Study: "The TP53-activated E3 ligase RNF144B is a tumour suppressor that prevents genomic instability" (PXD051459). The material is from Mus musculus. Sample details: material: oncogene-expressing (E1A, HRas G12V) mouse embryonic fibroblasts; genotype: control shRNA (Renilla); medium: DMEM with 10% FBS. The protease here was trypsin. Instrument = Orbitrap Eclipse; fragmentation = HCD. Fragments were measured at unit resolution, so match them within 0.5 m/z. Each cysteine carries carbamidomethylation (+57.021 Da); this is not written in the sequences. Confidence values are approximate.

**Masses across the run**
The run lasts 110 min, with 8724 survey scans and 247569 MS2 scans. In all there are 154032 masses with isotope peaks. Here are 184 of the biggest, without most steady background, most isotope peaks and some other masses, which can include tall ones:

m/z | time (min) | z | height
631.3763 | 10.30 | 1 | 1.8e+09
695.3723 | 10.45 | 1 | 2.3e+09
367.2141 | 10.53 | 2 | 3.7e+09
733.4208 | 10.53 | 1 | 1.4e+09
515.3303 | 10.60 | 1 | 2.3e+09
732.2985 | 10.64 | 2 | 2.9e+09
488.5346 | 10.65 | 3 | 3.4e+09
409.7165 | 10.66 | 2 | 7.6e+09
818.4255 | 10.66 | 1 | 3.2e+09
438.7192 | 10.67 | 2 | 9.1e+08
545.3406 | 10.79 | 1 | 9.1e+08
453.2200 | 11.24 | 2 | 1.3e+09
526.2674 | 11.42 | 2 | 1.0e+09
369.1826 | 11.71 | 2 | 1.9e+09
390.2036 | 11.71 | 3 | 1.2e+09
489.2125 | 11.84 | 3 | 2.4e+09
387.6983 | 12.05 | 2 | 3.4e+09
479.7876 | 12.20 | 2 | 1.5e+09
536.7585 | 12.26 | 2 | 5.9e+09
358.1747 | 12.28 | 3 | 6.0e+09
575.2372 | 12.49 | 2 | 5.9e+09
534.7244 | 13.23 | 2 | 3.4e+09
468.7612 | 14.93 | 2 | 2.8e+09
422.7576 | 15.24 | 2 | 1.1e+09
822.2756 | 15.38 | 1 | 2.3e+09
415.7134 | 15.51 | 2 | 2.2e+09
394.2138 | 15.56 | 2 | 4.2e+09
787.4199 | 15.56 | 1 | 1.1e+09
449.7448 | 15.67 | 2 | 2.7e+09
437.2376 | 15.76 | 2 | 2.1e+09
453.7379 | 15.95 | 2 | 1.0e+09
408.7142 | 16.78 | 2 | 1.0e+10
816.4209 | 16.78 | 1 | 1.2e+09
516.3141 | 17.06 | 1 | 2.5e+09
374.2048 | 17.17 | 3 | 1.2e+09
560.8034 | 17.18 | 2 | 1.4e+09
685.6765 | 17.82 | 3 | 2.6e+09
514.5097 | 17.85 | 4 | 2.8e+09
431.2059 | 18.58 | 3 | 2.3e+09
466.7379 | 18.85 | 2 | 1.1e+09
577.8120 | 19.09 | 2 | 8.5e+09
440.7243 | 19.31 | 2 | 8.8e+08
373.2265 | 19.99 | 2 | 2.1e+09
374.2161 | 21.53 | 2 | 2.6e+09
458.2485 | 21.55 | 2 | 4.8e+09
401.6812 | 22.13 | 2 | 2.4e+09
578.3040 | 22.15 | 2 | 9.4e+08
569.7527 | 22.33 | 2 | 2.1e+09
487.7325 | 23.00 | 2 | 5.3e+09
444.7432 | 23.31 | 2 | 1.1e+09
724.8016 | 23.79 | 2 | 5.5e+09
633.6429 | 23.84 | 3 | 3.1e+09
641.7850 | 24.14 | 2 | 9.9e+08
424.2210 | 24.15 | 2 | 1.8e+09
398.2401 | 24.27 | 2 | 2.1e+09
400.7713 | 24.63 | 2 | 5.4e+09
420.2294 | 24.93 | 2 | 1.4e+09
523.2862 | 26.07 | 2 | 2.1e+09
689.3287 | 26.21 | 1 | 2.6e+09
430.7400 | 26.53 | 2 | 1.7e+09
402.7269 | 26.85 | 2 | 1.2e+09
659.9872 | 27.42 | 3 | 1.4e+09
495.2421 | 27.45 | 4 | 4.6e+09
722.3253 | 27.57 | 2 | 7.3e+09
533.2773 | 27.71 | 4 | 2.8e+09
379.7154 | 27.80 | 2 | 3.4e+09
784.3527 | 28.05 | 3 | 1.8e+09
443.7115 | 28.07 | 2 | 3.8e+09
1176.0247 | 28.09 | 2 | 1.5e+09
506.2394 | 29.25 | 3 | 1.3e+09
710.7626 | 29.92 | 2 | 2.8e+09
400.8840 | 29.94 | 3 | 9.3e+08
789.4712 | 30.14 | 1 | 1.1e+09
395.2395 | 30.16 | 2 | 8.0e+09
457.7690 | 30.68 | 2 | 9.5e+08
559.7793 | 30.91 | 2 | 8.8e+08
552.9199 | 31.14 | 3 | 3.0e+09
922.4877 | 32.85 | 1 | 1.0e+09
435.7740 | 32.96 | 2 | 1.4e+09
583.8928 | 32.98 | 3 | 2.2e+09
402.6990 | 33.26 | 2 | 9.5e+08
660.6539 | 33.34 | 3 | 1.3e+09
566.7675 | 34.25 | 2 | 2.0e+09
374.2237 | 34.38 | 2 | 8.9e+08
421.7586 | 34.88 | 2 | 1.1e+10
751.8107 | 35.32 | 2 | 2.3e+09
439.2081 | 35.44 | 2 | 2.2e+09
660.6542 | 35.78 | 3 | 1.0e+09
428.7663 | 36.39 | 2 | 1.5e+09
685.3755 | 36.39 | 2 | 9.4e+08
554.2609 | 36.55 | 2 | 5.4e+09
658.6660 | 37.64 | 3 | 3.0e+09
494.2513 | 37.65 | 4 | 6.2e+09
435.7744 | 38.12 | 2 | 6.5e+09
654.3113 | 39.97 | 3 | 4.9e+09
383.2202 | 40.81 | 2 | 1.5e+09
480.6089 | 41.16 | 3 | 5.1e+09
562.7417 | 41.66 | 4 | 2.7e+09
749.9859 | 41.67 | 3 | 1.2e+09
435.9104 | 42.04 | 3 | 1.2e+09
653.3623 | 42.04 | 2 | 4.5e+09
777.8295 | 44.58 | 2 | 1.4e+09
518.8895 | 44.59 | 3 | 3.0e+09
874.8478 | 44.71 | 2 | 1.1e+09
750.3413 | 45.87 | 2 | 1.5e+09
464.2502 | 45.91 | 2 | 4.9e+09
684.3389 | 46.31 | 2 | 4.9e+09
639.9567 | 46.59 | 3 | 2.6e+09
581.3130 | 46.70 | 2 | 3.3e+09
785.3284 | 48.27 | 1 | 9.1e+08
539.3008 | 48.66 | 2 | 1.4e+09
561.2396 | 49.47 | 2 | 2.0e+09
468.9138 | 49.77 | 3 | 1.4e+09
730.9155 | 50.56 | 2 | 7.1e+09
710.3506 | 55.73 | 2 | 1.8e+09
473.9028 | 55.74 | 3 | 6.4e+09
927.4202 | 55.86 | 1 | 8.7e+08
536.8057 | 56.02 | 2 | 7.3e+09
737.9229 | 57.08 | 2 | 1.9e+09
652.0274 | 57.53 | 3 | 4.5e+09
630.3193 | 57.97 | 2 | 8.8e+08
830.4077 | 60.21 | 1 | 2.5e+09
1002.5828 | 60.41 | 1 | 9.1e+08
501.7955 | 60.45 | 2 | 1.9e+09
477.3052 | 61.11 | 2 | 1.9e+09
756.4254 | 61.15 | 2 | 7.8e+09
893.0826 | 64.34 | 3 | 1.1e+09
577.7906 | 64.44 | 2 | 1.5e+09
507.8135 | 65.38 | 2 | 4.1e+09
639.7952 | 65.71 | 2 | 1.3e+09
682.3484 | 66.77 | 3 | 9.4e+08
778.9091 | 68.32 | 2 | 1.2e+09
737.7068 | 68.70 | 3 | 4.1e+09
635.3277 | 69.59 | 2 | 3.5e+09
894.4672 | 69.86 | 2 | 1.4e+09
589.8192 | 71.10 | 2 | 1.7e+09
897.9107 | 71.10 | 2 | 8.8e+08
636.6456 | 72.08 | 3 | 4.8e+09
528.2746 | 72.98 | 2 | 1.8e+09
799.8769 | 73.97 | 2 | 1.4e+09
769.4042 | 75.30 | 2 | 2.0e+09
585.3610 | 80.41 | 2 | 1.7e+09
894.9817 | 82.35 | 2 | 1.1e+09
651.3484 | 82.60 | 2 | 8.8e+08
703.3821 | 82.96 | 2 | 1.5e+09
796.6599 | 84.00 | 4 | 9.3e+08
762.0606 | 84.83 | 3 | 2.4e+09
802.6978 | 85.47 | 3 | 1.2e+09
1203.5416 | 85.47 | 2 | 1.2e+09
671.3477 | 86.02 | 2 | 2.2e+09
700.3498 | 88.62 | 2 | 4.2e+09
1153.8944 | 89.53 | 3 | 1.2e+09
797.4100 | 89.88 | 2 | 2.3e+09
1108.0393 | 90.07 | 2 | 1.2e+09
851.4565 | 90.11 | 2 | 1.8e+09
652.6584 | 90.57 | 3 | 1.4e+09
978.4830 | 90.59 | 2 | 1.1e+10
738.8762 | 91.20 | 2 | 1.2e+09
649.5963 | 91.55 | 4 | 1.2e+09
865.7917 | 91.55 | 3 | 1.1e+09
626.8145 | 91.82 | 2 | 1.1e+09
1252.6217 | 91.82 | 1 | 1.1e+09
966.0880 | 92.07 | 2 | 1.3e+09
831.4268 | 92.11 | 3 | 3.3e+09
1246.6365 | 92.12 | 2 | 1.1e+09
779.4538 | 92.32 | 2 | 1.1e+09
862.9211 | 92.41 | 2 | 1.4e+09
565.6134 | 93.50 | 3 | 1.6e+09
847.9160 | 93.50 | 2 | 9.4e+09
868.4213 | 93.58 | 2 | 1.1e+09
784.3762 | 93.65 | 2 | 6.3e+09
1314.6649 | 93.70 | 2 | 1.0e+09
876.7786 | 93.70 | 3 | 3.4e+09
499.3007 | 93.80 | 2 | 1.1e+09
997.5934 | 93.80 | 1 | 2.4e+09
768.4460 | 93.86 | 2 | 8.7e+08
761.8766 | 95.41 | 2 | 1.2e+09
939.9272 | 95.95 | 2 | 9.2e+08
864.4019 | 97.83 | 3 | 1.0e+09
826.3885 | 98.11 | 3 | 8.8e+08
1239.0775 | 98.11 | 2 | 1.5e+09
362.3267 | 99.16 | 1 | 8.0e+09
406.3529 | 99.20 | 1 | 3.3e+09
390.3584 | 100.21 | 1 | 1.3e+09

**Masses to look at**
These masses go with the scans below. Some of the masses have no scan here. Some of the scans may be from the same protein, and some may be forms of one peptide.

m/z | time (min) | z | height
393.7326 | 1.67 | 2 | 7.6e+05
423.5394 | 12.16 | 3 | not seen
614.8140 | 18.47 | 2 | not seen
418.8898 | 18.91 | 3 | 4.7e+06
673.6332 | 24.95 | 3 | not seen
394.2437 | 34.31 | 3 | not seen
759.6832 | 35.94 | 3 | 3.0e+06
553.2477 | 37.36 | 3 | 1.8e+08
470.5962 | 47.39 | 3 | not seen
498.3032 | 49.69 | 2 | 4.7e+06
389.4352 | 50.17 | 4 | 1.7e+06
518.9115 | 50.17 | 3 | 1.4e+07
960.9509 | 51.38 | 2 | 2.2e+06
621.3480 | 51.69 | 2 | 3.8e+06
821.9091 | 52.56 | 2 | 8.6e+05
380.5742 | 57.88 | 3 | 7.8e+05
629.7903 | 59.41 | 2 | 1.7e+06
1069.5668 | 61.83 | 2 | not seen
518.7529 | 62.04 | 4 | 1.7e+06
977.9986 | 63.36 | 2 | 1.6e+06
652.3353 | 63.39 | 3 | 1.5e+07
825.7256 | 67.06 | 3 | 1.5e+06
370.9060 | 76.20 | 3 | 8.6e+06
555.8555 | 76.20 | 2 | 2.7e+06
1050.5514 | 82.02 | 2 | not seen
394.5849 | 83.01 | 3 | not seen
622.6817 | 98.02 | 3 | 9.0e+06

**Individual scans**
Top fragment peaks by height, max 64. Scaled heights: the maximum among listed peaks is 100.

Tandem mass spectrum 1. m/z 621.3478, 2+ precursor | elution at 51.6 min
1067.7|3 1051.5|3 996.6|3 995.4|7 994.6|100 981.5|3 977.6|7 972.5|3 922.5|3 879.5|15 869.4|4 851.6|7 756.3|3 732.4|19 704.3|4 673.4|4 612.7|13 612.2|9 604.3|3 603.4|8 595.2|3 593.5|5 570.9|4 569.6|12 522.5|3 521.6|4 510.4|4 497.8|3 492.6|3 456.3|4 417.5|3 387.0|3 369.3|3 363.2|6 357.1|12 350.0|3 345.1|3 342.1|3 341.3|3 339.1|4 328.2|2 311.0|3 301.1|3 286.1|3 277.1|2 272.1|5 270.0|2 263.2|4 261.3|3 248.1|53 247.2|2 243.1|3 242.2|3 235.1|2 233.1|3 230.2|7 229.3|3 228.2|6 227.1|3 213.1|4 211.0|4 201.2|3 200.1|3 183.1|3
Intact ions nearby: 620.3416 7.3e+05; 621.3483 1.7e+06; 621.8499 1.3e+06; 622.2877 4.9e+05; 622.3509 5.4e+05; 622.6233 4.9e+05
Peak identities: {"248.1": "y2", "363.2": "y3", "510.4": "y4", "673.4": "y5", "972.5": "y8", "369.3": "b3", "456.3": "b4", "569.6": "b5", "732.4": "b6", "879.5": "b7", "994.6": "b8", "230.2": "y2-H2O", "977.6": "b8-NH3", "242.2": "a2", "341.3": "a3", "851.6": "a7", "612.2": "precursor-H2O++", "995.4": "b8 M+1"}
Putative peptide: RLVSLYFDTK, 0.99
Protein: 26S proteasome non-ATPase regulatory subunit 11 (Psmd11, Q8BG32)

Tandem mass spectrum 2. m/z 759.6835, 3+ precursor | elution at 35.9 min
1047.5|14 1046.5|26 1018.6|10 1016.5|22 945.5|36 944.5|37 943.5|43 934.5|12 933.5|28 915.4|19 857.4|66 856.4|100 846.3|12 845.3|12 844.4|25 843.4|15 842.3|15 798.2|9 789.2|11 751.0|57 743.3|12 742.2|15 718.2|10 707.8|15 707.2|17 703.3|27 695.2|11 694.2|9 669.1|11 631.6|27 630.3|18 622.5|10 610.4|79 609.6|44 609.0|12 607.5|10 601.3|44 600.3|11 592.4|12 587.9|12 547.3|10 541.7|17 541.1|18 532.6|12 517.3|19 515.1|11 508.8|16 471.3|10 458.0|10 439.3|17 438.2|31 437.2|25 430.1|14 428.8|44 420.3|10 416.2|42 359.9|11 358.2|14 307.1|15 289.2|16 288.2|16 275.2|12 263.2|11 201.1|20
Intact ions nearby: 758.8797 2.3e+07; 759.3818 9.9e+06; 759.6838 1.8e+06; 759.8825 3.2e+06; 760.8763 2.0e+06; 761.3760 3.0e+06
Peak identities: {"416.2": "y4", "517.3": "y5", "630.3": "y6", "856.4": "y8", "428.8": "y8++", "1016.5": "y9", "508.8": "y9++", "844.4": "y16++", "430.1": "b4", "359.9": "b6++", "933.5": "b9", "1046.5": "b10", "587.9": "b11++", "631.6": "b12++", "622.5": "b12-H2O++", "751.0": "b14-H2O++", "915.4": "b9-H2O or y17-H2O++", "857.4": "y8 M+1", "934.5": "b9 M+1", "1047.5": "b10 M+1"}
Putative peptide: RTGDCQAGSLQSCPELTPGSR, 0.99
Protein: Chromatin assembly factor 1 subunit A (Chaf1a, Q9QWF0)

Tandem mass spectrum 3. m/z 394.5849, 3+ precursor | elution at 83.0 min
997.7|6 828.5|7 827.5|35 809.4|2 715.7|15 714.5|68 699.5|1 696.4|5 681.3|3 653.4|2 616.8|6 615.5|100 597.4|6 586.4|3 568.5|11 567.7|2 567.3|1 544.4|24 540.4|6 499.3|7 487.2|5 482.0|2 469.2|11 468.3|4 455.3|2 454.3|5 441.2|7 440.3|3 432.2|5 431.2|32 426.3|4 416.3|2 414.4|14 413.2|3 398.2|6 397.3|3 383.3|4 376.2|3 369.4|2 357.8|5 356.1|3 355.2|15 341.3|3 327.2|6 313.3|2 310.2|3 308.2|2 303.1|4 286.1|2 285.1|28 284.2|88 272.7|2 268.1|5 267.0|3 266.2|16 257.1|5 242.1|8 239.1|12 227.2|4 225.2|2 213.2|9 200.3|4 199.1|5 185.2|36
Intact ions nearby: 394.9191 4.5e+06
Peak identities: {"284.2": "y2", "431.2": "y3", "544.4": "y4", "615.5": "y5", "714.5": "y6", "357.8": "y6++", "239.1": "y6+++", "827.5": "y7", "414.4": "y7++", "997.7": "y9", "499.3": "y9++", "185.2": "b2", "242.1": "b3", "355.2": "b4", "468.3": "b5", "266.2": "y2-H2O", "413.2": "y3-H2O", "356.1": "b4 M+1", "432.2": "y3 M+1", "715.7": "y6 M+1", "828.5": "y7 M+1"}
Putative peptide: AIGLLVAIFHK, 0.99
Protein: Protein S100-A6 (S100a6, P14069)

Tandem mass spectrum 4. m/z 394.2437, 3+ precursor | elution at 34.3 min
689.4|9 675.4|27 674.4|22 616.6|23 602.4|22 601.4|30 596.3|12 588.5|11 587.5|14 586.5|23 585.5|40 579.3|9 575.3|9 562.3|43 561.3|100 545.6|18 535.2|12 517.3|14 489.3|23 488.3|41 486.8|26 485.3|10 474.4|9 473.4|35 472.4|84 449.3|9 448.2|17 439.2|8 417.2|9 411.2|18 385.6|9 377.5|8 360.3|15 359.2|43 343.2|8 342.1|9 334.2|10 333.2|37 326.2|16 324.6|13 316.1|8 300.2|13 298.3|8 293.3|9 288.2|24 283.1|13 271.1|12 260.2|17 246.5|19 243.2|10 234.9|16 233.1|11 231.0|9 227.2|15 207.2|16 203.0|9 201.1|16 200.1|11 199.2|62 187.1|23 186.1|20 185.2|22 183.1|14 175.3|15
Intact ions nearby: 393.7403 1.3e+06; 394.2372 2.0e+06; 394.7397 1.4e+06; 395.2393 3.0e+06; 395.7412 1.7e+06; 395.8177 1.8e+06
Peak identities: {"288.2": "y2", "359.2": "y3", "472.4": "y4", "585.5": "y5", "293.3": "y5++", "283.1": "b3", "234.9": "b5++", "596.3": "b6", "271.1": "y2-NH3", "360.3": "y3 M+1", "473.4": "y4 M+1"}
Putative peptide: GKPANQLLALR, 0.99
Protein: Phospholipase A-2-activating protein (Plaa, P27612)

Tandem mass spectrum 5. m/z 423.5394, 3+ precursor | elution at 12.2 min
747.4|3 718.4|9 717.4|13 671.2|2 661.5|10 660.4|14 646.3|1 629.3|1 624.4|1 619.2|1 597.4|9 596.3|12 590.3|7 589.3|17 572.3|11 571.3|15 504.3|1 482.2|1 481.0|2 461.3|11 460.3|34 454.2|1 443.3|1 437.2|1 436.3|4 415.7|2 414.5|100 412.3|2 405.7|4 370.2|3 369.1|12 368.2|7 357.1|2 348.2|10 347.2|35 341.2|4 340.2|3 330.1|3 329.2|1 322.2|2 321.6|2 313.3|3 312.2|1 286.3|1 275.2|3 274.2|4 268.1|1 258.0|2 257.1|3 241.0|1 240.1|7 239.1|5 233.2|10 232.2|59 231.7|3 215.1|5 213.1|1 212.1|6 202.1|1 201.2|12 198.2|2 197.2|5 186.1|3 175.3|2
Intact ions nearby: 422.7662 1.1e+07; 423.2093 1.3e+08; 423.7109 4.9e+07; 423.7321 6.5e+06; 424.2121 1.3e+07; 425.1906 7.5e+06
Peak identities: -
Putative peptide: no confident match

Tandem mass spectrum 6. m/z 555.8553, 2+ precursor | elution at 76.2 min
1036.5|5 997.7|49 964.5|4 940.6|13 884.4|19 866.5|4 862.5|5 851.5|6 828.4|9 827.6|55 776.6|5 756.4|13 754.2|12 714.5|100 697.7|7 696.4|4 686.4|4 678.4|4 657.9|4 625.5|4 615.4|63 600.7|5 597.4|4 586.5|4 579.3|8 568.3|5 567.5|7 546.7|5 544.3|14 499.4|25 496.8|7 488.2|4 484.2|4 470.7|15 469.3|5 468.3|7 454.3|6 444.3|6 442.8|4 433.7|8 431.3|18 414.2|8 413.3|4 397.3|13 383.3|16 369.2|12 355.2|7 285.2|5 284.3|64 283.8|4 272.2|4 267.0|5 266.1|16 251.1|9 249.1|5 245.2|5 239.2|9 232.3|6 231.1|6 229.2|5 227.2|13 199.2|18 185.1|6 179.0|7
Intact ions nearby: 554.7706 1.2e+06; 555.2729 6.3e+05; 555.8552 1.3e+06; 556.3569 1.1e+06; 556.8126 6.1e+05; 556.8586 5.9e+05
Relative to scan 3, this peptide measures about 71.04 Da lighter. Recurring here: that scan's y3, y4, y5, y6, y7, y9 and y9++. Shifted by that mass: scan 3's b5 to 397.3 (b4 here).
Peak identities: {"431.3": "y3", "544.3": "y4", "615.4": "y5", "714.5": "y6", "827.6": "y7", "940.6": "y8", "470.7": "y8++", "997.7": "y9", "499.4": "y9++", "397.3": "b4", "567.5": "b6", "964.5": "b9", "413.3": "y3-H2O", "597.4": "y5-H2O", "696.4": "y6-H2O", "266.1": "b3-H2O or y2-H2O", "284.3": "b3 or y2", "414.2": "y3-NH3 or y7++", "828.4": "y7 M+1"}
Putative peptide: IGLLVAIFHK, 0.99
Protein: Protein S100-A6 (S100a6, P14069)

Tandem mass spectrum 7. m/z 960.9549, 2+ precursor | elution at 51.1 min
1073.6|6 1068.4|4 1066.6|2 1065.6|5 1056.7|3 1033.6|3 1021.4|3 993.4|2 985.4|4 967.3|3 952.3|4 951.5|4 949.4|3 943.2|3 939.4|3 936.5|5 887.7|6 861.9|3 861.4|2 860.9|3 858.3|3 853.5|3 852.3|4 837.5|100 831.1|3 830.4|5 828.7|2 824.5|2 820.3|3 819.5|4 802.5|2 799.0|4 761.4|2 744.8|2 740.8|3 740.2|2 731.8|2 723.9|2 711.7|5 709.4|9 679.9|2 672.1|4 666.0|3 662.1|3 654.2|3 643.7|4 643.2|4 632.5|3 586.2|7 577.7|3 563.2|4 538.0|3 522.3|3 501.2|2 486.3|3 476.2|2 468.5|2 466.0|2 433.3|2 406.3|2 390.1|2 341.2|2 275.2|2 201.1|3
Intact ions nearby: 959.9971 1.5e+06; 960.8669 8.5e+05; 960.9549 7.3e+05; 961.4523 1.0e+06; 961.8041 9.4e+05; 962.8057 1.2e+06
Peak identities: {"275.2": "y2", "643.2": "y6", "837.5": "y8", "936.5": "y9", "1065.6": "y10", "201.1": "b2", "522.3": "b5", "985.4": "b9", "819.5": "y8-H2O", "433.3": "b4-H2O"}
Putative peptide: SLYSACSSEVPPGPVDQK, 0.99
Protein: BAG family molecular chaperone regulator 2 (Bag2, Q91YN9)

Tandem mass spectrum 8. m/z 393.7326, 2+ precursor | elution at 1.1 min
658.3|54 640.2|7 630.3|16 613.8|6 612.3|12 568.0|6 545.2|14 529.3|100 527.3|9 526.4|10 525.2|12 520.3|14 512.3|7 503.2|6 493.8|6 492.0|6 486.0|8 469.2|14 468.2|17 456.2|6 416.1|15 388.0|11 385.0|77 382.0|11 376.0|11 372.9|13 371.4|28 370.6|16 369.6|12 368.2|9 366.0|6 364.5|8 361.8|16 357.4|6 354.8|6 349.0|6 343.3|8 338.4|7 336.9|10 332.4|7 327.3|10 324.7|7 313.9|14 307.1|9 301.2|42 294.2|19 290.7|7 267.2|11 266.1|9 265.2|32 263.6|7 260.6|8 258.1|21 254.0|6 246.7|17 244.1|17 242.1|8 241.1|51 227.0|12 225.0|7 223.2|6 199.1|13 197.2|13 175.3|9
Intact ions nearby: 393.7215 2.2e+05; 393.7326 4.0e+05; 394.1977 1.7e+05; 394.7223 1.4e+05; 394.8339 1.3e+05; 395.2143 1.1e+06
Peak identities: {"175.3": "y1", "529.3": "y5", "265.2": "y5++", "343.3": "y6++", "258.1": "b2", "468.2": "b4", "525.2": "b5", "612.3": "b6", "244.1": "y2-H2O", "512.3": "y5-NH3", "241.1": "b2-NH3", "327.3": "a3", "385.0": "precursor-H2O++"}
Putative peptide: TRPLGSR, 0.70

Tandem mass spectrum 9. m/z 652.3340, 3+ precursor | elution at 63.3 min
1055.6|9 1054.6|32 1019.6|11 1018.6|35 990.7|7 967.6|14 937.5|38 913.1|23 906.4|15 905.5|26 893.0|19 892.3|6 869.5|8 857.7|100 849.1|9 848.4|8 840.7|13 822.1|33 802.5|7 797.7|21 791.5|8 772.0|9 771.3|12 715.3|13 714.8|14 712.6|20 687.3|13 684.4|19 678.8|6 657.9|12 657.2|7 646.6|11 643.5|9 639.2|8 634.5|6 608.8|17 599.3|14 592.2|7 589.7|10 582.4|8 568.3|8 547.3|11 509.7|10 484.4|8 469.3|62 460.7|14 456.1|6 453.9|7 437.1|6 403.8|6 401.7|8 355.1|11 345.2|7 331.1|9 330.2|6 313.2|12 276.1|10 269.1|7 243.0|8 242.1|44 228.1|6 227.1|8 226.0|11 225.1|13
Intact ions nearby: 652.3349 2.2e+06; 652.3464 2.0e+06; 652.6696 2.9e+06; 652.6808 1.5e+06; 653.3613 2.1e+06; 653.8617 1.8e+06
Peak identities: {"276.1": "y2", "547.3": "y5", "684.4": "y6", "967.6": "y9", "484.4": "y9++", "1054.6": "y10", "714.8": "y13++", "771.3": "y14++", "822.1": "y15++", "857.7": "y16++", "242.1": "b2", "313.2": "b3", "840.7": "b16++", "225.1": "b2-NH3", "646.6": "precursor-H2O+++", "1055.6": "y10 M+1"}
Putative peptide: LQATLDMQSGIIHAAEEK, 0.99
Protein: 26S proteasome non-ATPase regulatory subunit 11 (Psmd11, Q8BG32)

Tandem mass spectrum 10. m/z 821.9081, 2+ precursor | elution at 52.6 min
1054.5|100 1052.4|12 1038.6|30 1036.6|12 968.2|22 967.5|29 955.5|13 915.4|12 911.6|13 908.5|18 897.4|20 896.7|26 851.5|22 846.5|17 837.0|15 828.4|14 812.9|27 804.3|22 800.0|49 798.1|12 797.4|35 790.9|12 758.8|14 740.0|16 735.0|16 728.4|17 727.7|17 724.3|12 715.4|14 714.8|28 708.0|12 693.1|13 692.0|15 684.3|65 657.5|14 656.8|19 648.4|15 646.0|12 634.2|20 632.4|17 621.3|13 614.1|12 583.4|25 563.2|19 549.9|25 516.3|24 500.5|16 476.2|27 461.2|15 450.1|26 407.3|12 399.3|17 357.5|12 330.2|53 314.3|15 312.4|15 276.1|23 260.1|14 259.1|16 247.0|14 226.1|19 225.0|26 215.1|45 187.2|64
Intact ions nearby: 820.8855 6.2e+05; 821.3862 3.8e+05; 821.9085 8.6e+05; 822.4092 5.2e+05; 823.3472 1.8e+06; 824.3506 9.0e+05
Against scan 9, this peptide measures about 312.18 Da lighter. The peaks in common include that scan's y2, y6, y9, y10 and y13++.
Peak identities: {"276.1": "y2", "476.2": "y4", "684.3": "y6", "797.4": "y7", "399.3": "y7++", "967.5": "y9", "1054.5": "y10", "657.5": "y12++", "714.8": "y13++", "215.1": "b2", "330.2": "b3", "461.2": "b4", "846.5": "b8", "259.1": "y2-NH3", "1036.6": "y10-H2O", "828.4": "b8-H2O", "187.2": "a2", "812.9": "precursor-H2O++"}
Putative peptide: TLDMQSGIIHAAEEK, 0.99
Protein: 26S proteasome non-ATPase regulatory subunit 11 (Psmd11, Q8BG32)

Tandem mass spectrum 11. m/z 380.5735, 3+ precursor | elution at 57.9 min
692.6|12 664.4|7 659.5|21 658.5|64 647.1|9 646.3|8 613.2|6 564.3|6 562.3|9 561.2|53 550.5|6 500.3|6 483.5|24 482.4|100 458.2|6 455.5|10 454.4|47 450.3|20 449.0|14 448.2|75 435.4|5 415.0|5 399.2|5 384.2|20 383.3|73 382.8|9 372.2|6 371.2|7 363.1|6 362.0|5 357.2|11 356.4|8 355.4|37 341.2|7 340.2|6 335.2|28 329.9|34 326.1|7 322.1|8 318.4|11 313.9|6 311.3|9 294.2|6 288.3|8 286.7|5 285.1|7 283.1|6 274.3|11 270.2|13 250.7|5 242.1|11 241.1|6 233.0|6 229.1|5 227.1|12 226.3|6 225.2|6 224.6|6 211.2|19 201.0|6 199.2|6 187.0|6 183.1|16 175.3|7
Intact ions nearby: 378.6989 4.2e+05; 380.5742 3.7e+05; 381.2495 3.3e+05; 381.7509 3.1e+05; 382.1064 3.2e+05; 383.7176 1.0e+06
Peak identities: {"335.2": "y2", "448.2": "y3", "561.2": "y4", "658.5": "y5", "329.9": "y5++", "270.2": "b2", "383.3": "b3", "482.4": "b4", "692.6": "b6", "355.4": "a3", "242.1": "b4++ or a2", "384.2": "b3 M+1", "449.0": "y3 M+1", "562.3": "y4 M+1", "659.5": "y5 M+1"}
Putative peptide: RLIVPLLCR, 0.99
Protein: S1 RNA-binding domain-containing protein 1 (Srbd1, Q497V5)

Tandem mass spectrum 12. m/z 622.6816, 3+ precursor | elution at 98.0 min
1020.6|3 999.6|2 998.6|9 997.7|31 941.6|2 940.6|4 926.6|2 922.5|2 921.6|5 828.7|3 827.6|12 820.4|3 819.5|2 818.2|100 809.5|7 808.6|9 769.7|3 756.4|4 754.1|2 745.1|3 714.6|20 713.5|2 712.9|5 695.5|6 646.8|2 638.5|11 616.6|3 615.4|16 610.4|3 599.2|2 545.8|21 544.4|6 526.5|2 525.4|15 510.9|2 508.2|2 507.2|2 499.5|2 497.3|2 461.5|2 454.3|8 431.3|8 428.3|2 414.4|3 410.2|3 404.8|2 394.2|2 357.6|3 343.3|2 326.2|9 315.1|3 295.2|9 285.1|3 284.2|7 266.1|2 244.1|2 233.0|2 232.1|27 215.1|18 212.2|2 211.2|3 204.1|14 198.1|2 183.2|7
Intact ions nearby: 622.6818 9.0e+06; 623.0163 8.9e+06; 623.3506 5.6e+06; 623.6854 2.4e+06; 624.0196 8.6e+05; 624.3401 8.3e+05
Compared with scan 3, this peptide measures about 684.29 Da heavier. Recurring here: that scan's y2, y3, y4, y5, y6, y7 and y9. Shifted by that mass: that scan's b3 to 926.6 (b9 here).
Peak identities: {"284.2": "y2", "431.3": "y3", "544.4": "y4", "615.4": "y5", "714.6": "y6", "827.6": "y7", "940.6": "y8", "997.7": "y9", "712.9": "y13++", "769.7": "y14++", "818.2": "y15++", "545.8": "y15+++", "232.1": "b2", "756.4": "b7", "926.6": "b9", "215.1": "b2-NH3", "204.1": "a2", "616.6": "y5 M+1", "828.7": "y7 M+1", "941.6": "y8 M+1", "998.6": "y9 M+1"}
Putative peptide: ACPLDQAIGLLVAIFHK, 0.99
Protein: Protein S100-A6 (S100a6, P14069)

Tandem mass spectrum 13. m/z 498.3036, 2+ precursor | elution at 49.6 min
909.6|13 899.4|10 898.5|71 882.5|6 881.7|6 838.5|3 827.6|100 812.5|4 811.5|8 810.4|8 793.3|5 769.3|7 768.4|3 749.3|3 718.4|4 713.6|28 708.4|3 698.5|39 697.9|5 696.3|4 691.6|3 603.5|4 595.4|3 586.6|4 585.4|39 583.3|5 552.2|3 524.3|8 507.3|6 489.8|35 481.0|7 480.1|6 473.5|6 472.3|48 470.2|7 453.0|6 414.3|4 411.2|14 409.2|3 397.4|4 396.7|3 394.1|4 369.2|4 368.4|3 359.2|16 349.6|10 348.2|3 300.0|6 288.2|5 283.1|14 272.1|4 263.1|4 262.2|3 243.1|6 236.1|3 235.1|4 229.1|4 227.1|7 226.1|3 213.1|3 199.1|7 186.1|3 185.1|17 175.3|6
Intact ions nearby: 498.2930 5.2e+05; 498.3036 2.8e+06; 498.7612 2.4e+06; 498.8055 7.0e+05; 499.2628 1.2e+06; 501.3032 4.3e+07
Against scan 4, this peptide measures about 185.12 Da lighter. Shared peaks include that scan's y2, y3, y4 and y5. Shifted by that mass: that scan's b6 to 411.2 (b4 here).
Peak identities: {"288.2": "y2", "359.2": "y3", "472.3": "y4", "585.4": "y5", "713.6": "y6", "827.6": "y7", "414.3": "y7++", "898.5": "y8", "283.1": "b3", "411.2": "b4", "524.3": "b5", "708.4": "b7", "810.4": "y7-NH3", "394.1": "b4-NH3", "507.3": "b5-NH3", "489.8": "precursor-H2O++", "586.6": "y5 M+1", "899.4": "y8 M+1"}
Putative peptide: PANQLLALR, 0.99
Protein: Phospholipase A-2-activating protein (Plaa, P27612)

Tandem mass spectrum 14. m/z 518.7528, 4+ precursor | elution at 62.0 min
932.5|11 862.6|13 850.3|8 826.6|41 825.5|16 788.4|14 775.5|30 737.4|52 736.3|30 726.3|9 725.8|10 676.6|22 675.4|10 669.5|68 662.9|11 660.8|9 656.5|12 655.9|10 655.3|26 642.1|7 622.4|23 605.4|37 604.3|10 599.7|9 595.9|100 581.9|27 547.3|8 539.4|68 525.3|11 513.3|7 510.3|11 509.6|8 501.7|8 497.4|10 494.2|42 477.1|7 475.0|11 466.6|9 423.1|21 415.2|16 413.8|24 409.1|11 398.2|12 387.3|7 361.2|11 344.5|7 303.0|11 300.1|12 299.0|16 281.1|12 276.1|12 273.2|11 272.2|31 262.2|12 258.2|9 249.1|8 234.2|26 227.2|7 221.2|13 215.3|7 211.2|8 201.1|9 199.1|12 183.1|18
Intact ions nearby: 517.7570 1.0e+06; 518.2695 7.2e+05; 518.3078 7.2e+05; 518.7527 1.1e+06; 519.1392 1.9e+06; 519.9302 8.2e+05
Peak identities: {"276.1": "y2", "423.1": "y3", "494.2": "y4", "788.4": "y13++", "398.2": "b3", "497.4": "b4", "249.1": "b4++", "475.0": "b8++", "539.4": "b9++", "595.9": "b10++", "669.5": "b11++", "725.8": "b12++", "825.5": "b14++", "258.2": "y2-H2O", "477.1": "y4-NH3", "604.3": "y5-H2O", "622.4": "y5 or y10-H2O++"}
Putative peptide: MEHVQADHELFLQAFEK, 0.99
Protein: Polycomb protein Suz12 (Suz12, Q80U70)

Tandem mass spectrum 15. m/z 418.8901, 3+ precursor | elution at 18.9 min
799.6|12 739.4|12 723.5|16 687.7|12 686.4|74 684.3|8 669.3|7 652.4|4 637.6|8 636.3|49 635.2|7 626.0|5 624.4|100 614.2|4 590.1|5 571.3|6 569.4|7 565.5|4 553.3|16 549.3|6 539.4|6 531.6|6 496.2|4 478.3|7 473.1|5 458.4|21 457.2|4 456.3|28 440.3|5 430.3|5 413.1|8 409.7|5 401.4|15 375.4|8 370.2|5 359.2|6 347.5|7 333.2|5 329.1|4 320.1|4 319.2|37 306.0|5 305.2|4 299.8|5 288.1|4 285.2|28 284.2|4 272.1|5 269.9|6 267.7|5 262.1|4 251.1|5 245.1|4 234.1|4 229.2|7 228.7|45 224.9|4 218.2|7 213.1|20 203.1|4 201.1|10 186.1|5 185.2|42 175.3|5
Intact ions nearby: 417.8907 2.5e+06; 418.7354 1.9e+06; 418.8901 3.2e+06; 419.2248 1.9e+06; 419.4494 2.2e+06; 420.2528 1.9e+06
Peak identities: {"319.2": "y3", "456.3": "y4", "228.7": "y4++", "569.4": "y5", "285.2": "y5++", "684.3": "y6", "272.1": "b2", "359.2": "b3", "458.4": "b4", "571.3": "b5", "686.4": "b6", "799.6": "b7", "245.1": "y2-NH3", "553.3": "b5-H2O", "457.2": "y4 M+1"}
Putative peptide: RDSVLDIHGSR, 0.99
Protein: 182 kDa tankyrase-1-binding protein (Tnks1bp1, P58871)

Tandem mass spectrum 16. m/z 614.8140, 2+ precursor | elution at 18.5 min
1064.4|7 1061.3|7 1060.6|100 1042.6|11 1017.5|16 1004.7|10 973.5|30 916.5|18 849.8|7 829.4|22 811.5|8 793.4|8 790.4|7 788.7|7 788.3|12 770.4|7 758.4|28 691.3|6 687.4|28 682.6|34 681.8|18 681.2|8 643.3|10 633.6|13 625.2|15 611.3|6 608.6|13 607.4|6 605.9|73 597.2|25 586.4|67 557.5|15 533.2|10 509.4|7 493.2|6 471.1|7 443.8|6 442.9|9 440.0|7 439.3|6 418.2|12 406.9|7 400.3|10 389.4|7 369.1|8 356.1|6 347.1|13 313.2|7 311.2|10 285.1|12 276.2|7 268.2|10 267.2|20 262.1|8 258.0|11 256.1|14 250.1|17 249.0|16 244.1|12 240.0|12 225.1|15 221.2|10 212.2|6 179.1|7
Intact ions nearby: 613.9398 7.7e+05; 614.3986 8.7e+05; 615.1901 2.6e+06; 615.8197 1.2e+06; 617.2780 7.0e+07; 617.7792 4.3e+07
Peak identities: {"276.2": "y2", "347.1": "y3", "418.2": "y4", "586.4": "y6", "687.4": "y7", "758.4": "y8", "829.4": "y9", "916.5": "y10", "973.5": "y11", "1060.6": "y12", "256.1": "b3", "313.2": "b4", "643.3": "b8", "1042.6": "y12-H2O", "557.5": "y13-H2O++", "625.2": "b8-H2O", "793.4": "b10-H2O", "285.1": "a4", "400.3": "b5 or y4-H2O", "605.9": "precursor-H2O++"}
Putative peptide: PASGSAATPAAAEK, 0.99
Protein: Myristoylated alanine-rich C-kinase substrate (Marcks, P26645)

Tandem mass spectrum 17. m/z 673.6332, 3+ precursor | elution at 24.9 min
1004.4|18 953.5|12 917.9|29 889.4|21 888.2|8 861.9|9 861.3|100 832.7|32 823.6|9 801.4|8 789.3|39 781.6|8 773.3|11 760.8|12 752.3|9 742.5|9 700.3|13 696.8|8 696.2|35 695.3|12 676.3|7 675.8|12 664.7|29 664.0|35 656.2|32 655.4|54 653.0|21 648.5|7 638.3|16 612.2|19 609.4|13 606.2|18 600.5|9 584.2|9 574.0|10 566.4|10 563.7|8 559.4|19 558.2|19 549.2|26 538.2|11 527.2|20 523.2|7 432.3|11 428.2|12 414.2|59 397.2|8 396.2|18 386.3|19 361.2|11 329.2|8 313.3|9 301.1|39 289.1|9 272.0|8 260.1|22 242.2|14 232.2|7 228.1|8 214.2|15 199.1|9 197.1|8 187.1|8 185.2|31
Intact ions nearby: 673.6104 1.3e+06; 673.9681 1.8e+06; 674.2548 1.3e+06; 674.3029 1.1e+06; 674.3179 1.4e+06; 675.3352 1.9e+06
Peak identities: {"232.2": "y2", "361.2": "y3", "695.3": "y6", "889.4": "y8", "1004.4": "y9", "538.2": "y10++", "574.0": "y11++", "609.4": "y12++", "653.0": "y13++", "696.2": "y14++", "760.8": "y15++", "789.3": "y16++", "861.3": "y18++", "917.9": "y19++", "953.5": "y20++", "185.2": "b2", "214.2": "y2-H2O", "832.7": "y17++ or y7"}
Putative peptide: LALGSGESSAAADGHSCSEGR, 0.99
Protein: UPF0489 protein C5orf22 homolog (Q8BGC1)

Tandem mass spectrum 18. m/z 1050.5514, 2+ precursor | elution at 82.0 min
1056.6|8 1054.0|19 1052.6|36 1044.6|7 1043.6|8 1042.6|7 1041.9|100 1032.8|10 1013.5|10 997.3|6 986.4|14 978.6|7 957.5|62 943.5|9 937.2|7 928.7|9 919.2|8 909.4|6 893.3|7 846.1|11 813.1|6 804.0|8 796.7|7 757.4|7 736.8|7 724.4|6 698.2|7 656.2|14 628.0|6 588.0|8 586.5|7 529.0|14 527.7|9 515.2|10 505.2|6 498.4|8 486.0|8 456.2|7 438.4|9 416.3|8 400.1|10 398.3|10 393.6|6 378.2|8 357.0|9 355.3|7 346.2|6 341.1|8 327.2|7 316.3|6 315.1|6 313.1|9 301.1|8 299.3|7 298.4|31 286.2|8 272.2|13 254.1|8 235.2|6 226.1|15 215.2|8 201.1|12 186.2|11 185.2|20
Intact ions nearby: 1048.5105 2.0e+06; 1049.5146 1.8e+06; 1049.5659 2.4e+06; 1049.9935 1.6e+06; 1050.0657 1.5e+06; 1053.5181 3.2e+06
Peak identities: {"416.3": "y3", "515.2": "y4", "757.4": "y6", "943.5": "y8", "1056.6": "y9", "529.0": "y9++", "398.3": "b3", "656.2": "b5", "957.5": "b8", "1041.9": "precursor-H2O++"}
Putative peptide: RQLEESVDSLGEELVQLR, 0.99
Protein: Kinesin-1 heavy chain (Kif5b, Q61768)

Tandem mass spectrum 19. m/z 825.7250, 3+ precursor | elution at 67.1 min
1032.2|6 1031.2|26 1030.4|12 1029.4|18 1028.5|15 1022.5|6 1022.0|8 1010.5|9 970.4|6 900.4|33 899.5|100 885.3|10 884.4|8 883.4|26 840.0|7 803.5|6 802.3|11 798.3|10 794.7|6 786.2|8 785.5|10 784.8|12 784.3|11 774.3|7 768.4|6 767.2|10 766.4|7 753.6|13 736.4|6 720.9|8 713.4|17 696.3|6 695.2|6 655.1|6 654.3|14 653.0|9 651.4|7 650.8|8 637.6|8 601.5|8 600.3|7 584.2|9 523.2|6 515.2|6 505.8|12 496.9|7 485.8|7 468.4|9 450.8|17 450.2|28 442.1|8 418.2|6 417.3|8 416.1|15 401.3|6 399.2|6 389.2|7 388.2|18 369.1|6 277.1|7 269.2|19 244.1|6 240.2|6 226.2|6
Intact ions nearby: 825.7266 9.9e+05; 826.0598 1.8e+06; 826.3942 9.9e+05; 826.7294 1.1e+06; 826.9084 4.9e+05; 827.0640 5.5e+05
Peak identities: {"802.3": "y7", "899.5": "y8", "450.2": "y8++", "1028.5": "y9", "653.0": "y11++", "753.6": "y13++", "269.2": "b3", "416.1": "b4", "600.3": "b6", "713.4": "b7", "784.3": "b8", "883.4": "b9", "970.4": "b10", "650.8": "b13++", "584.2": "y5-NH3", "1010.5": "y9-H2O", "399.2": "b4-NH3", "766.4": "b8-H2O", "388.2": "a4", "884.4": "b9 M+1", "900.4": "y8 M+1"}
Putative peptide: PGNFPSLAVSSNEFEPSNSHMVK, 0.99
Protein: Polycomb protein Suz12 (Suz12, Q80U70)

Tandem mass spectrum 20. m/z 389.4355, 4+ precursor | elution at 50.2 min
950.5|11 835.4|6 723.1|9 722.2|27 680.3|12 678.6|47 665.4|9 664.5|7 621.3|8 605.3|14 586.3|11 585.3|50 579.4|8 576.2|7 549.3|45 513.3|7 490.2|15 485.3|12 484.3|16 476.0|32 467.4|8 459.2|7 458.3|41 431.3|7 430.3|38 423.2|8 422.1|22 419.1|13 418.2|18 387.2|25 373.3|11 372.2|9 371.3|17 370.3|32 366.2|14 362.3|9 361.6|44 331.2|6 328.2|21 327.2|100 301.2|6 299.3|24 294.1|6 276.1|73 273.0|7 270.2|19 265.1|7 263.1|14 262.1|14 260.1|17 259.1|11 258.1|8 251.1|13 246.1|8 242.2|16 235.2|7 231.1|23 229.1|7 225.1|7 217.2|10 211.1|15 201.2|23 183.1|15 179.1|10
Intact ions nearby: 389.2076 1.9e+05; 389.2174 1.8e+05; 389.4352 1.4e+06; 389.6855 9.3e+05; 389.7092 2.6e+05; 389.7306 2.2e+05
Peak identities: {"262.1": "y2", "422.1": "y3", "585.3": "y4", "722.2": "y5", "361.6": "y5++", "835.4": "y6", "418.2": "y6++", "950.5": "y7", "476.0": "y7++", "549.3": "y8++", "270.2": "b2", "327.2": "b3", "458.3": "b4", "605.3": "b5", "242.2": "a2", "299.3": "a3", "430.3": "a4", "423.2": "y3 M+1", "459.2": "b4 M+1", "586.3": "y4 M+1", "723.1": "y5 M+1"}
Putative peptide: RLGMFDLHYCDK, 0.99
Protein: Alpha-1-antiproteinase (SERPINA1, P34955, Bos taurus), a common contaminant

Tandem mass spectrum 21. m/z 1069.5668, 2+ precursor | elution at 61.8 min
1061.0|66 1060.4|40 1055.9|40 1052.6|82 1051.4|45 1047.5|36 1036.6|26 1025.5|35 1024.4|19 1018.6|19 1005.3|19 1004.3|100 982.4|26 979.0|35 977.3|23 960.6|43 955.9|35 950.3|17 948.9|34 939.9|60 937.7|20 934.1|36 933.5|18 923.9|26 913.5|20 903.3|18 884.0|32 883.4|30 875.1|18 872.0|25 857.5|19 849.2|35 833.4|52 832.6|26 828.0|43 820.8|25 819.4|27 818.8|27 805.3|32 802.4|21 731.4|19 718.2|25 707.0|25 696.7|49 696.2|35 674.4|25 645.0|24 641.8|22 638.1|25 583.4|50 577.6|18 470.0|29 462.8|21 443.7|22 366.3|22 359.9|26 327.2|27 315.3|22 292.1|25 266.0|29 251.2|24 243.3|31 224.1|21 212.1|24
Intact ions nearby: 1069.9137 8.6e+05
Peak identities: {"638.1": "y5", "849.2": "y7", "977.3": "y8", "470.0": "b4", "583.4": "b5", "696.2": "b6", "833.4": "b7", "1047.5": "b9", "883.4": "b15++", "1060.4": "precursor-H2O++"}
Putative peptide: GFQHLLHTLNQPNHQLQL, 0.99
Protein: Alpha-1-antiproteinase (SERPINA1, P34955, Bos taurus), a common contaminant

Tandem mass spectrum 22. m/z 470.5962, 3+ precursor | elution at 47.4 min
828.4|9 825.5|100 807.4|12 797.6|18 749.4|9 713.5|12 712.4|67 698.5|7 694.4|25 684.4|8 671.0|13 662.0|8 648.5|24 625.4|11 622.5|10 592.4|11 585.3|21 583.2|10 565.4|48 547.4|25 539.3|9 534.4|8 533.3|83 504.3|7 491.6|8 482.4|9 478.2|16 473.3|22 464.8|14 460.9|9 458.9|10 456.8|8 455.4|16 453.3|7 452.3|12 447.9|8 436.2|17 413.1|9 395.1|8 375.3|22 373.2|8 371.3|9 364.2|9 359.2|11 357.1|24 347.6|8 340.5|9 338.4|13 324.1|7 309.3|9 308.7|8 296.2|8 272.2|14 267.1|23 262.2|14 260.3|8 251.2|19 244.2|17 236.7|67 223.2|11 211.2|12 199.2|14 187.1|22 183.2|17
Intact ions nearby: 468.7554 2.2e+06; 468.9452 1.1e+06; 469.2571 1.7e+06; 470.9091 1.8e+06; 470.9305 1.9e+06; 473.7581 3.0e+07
Peak identities: {"262.2": "y2", "375.3": "y3", "236.7": "y4++", "585.3": "y5", "698.5": "y6", "662.0": "y12++", "482.4": "b5", "712.4": "b7", "825.5": "b8", "244.2": "y2-H2O", "183.2": "b2-H2O", "694.4": "b7-H2O", "684.4": "a7", "713.5": "b7 M+1"}
Putative peptide: SLHGSTELLPLSR, 0.99
Protein: Rab GTPase-binding effector protein 2 (Rabep2, Q91WG2)

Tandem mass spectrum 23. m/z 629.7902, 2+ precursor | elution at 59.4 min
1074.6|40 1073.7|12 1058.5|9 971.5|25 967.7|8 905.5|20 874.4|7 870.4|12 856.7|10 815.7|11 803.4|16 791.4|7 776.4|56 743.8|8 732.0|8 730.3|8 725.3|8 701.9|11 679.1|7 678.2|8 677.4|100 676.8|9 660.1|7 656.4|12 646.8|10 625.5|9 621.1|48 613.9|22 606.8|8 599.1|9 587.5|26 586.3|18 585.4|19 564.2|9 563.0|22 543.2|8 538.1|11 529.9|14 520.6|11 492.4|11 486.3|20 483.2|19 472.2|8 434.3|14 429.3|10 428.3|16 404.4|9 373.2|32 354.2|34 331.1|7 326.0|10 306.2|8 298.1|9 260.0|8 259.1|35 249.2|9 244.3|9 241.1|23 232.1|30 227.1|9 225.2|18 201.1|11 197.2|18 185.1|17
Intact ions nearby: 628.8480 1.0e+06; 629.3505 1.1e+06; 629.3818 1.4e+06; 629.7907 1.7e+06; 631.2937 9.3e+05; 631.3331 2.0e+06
Peak identities: {"306.2": "y2", "434.3": "y3", "677.4": "y5", "776.4": "y6", "905.5": "y7", "225.2": "b2", "354.2": "b3", "483.2": "b4", "197.2": "a2", "621.1": "precursor-H2O++", "678.2": "y5 M+1"}
Putative peptide: (pyro)-QIEEVNEQMR, 0.99
Protein: DnaJ homolog subfamily C member 2 (Dnajc2, P54103)

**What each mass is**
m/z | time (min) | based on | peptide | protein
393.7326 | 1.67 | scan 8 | TRPLGSR (uncertain) | -
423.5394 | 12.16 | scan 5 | not assigned | -
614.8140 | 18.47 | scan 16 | PASGSAATPAAAEK | Marcks
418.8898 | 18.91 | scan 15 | RDSVLDIHGSR | Tnks1bp1
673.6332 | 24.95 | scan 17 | LALGSGESSAAADGHSCSEGR | UPF0489 protein C5orf22 homolog (Q8BGC1)
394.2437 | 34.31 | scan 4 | GKPANQLLALR | Plaa
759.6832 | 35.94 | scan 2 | RTGDCQAGSLQSCPELTPGSR | Chaf1a
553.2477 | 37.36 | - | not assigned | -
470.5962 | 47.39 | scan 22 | SLHGSTELLPLSR | Rabep2
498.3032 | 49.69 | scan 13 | PANQLLALR | Plaa
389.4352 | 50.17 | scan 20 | RLGMFDLHYCDK | SERPINA1 of Bos taurus, a contaminant
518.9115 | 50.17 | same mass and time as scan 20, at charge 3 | RLGMFDLHYCDK | SERPINA1 of Bos taurus, a contaminant
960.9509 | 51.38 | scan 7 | SLYSACSSEVPPGPVDQK | Bag2
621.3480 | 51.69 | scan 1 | RLVSLYFDTK | Psmd11
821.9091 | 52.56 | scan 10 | TLDMQSGIIHAAEEK | Psmd11
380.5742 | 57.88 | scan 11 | RLIVPLLCR | Srbd1
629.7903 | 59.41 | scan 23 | (pyro)-QIEEVNEQMR | Dnajc2
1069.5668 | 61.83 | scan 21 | GFQHLLHTLNQPNHQLQL | SERPINA1 of Bos taurus, a contaminant
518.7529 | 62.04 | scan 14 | MEHVQADHELFLQAFEK | Suz12
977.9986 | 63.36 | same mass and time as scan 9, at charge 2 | LQATLDMQSGIIHAAEEK | Psmd11
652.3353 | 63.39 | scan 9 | LQATLDMQSGIIHAAEEK | Psmd11
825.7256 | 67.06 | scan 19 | PGNFPSLAVSSNEFEPSNSHMVK | Suz12
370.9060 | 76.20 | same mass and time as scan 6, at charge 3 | IGLLVAIFHK | S100a6
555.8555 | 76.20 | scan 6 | IGLLVAIFHK | S100a6
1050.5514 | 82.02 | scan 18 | RQLEESVDSLGEELVQLR | Kif5b
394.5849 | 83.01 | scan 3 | AIGLLVAIFHK | S100a6
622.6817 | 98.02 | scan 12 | ACPLDQAIGLLVAIFHK | S100a6

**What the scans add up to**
- Scans 1, 9 and 10: 3 peptides of 26S proteasome non-ATPase regulatory subunit 11 (Psmd11, Q8BG32). These scans cover residues 132-141 and 206-223 of its 422 residues.
- Scans 3, 6 and 12: 3 peptides of Protein S100-A6 (S100a6, P14069). These scans cover residues 2-18 of its 89 residues.
- Scans 4 and 13: 2 peptides of Phospholipase A-2-activating protein (Plaa, P27612). These scans cover residues 650-660 of its 794 residues.
- Scans 14 and 19: 2 peptides of Polycomb protein Suz12 (Suz12, Q80U70). These scans cover residues 78-94 and 226-248 of its 741 residues.
- Scans 20 and 21: 2 peptides of Alpha-1-antiproteinase (SERPINA1, P34955, Bos taurus), a common contaminant. These scans cover residues 117-134 and 245-256 of its 416 residues.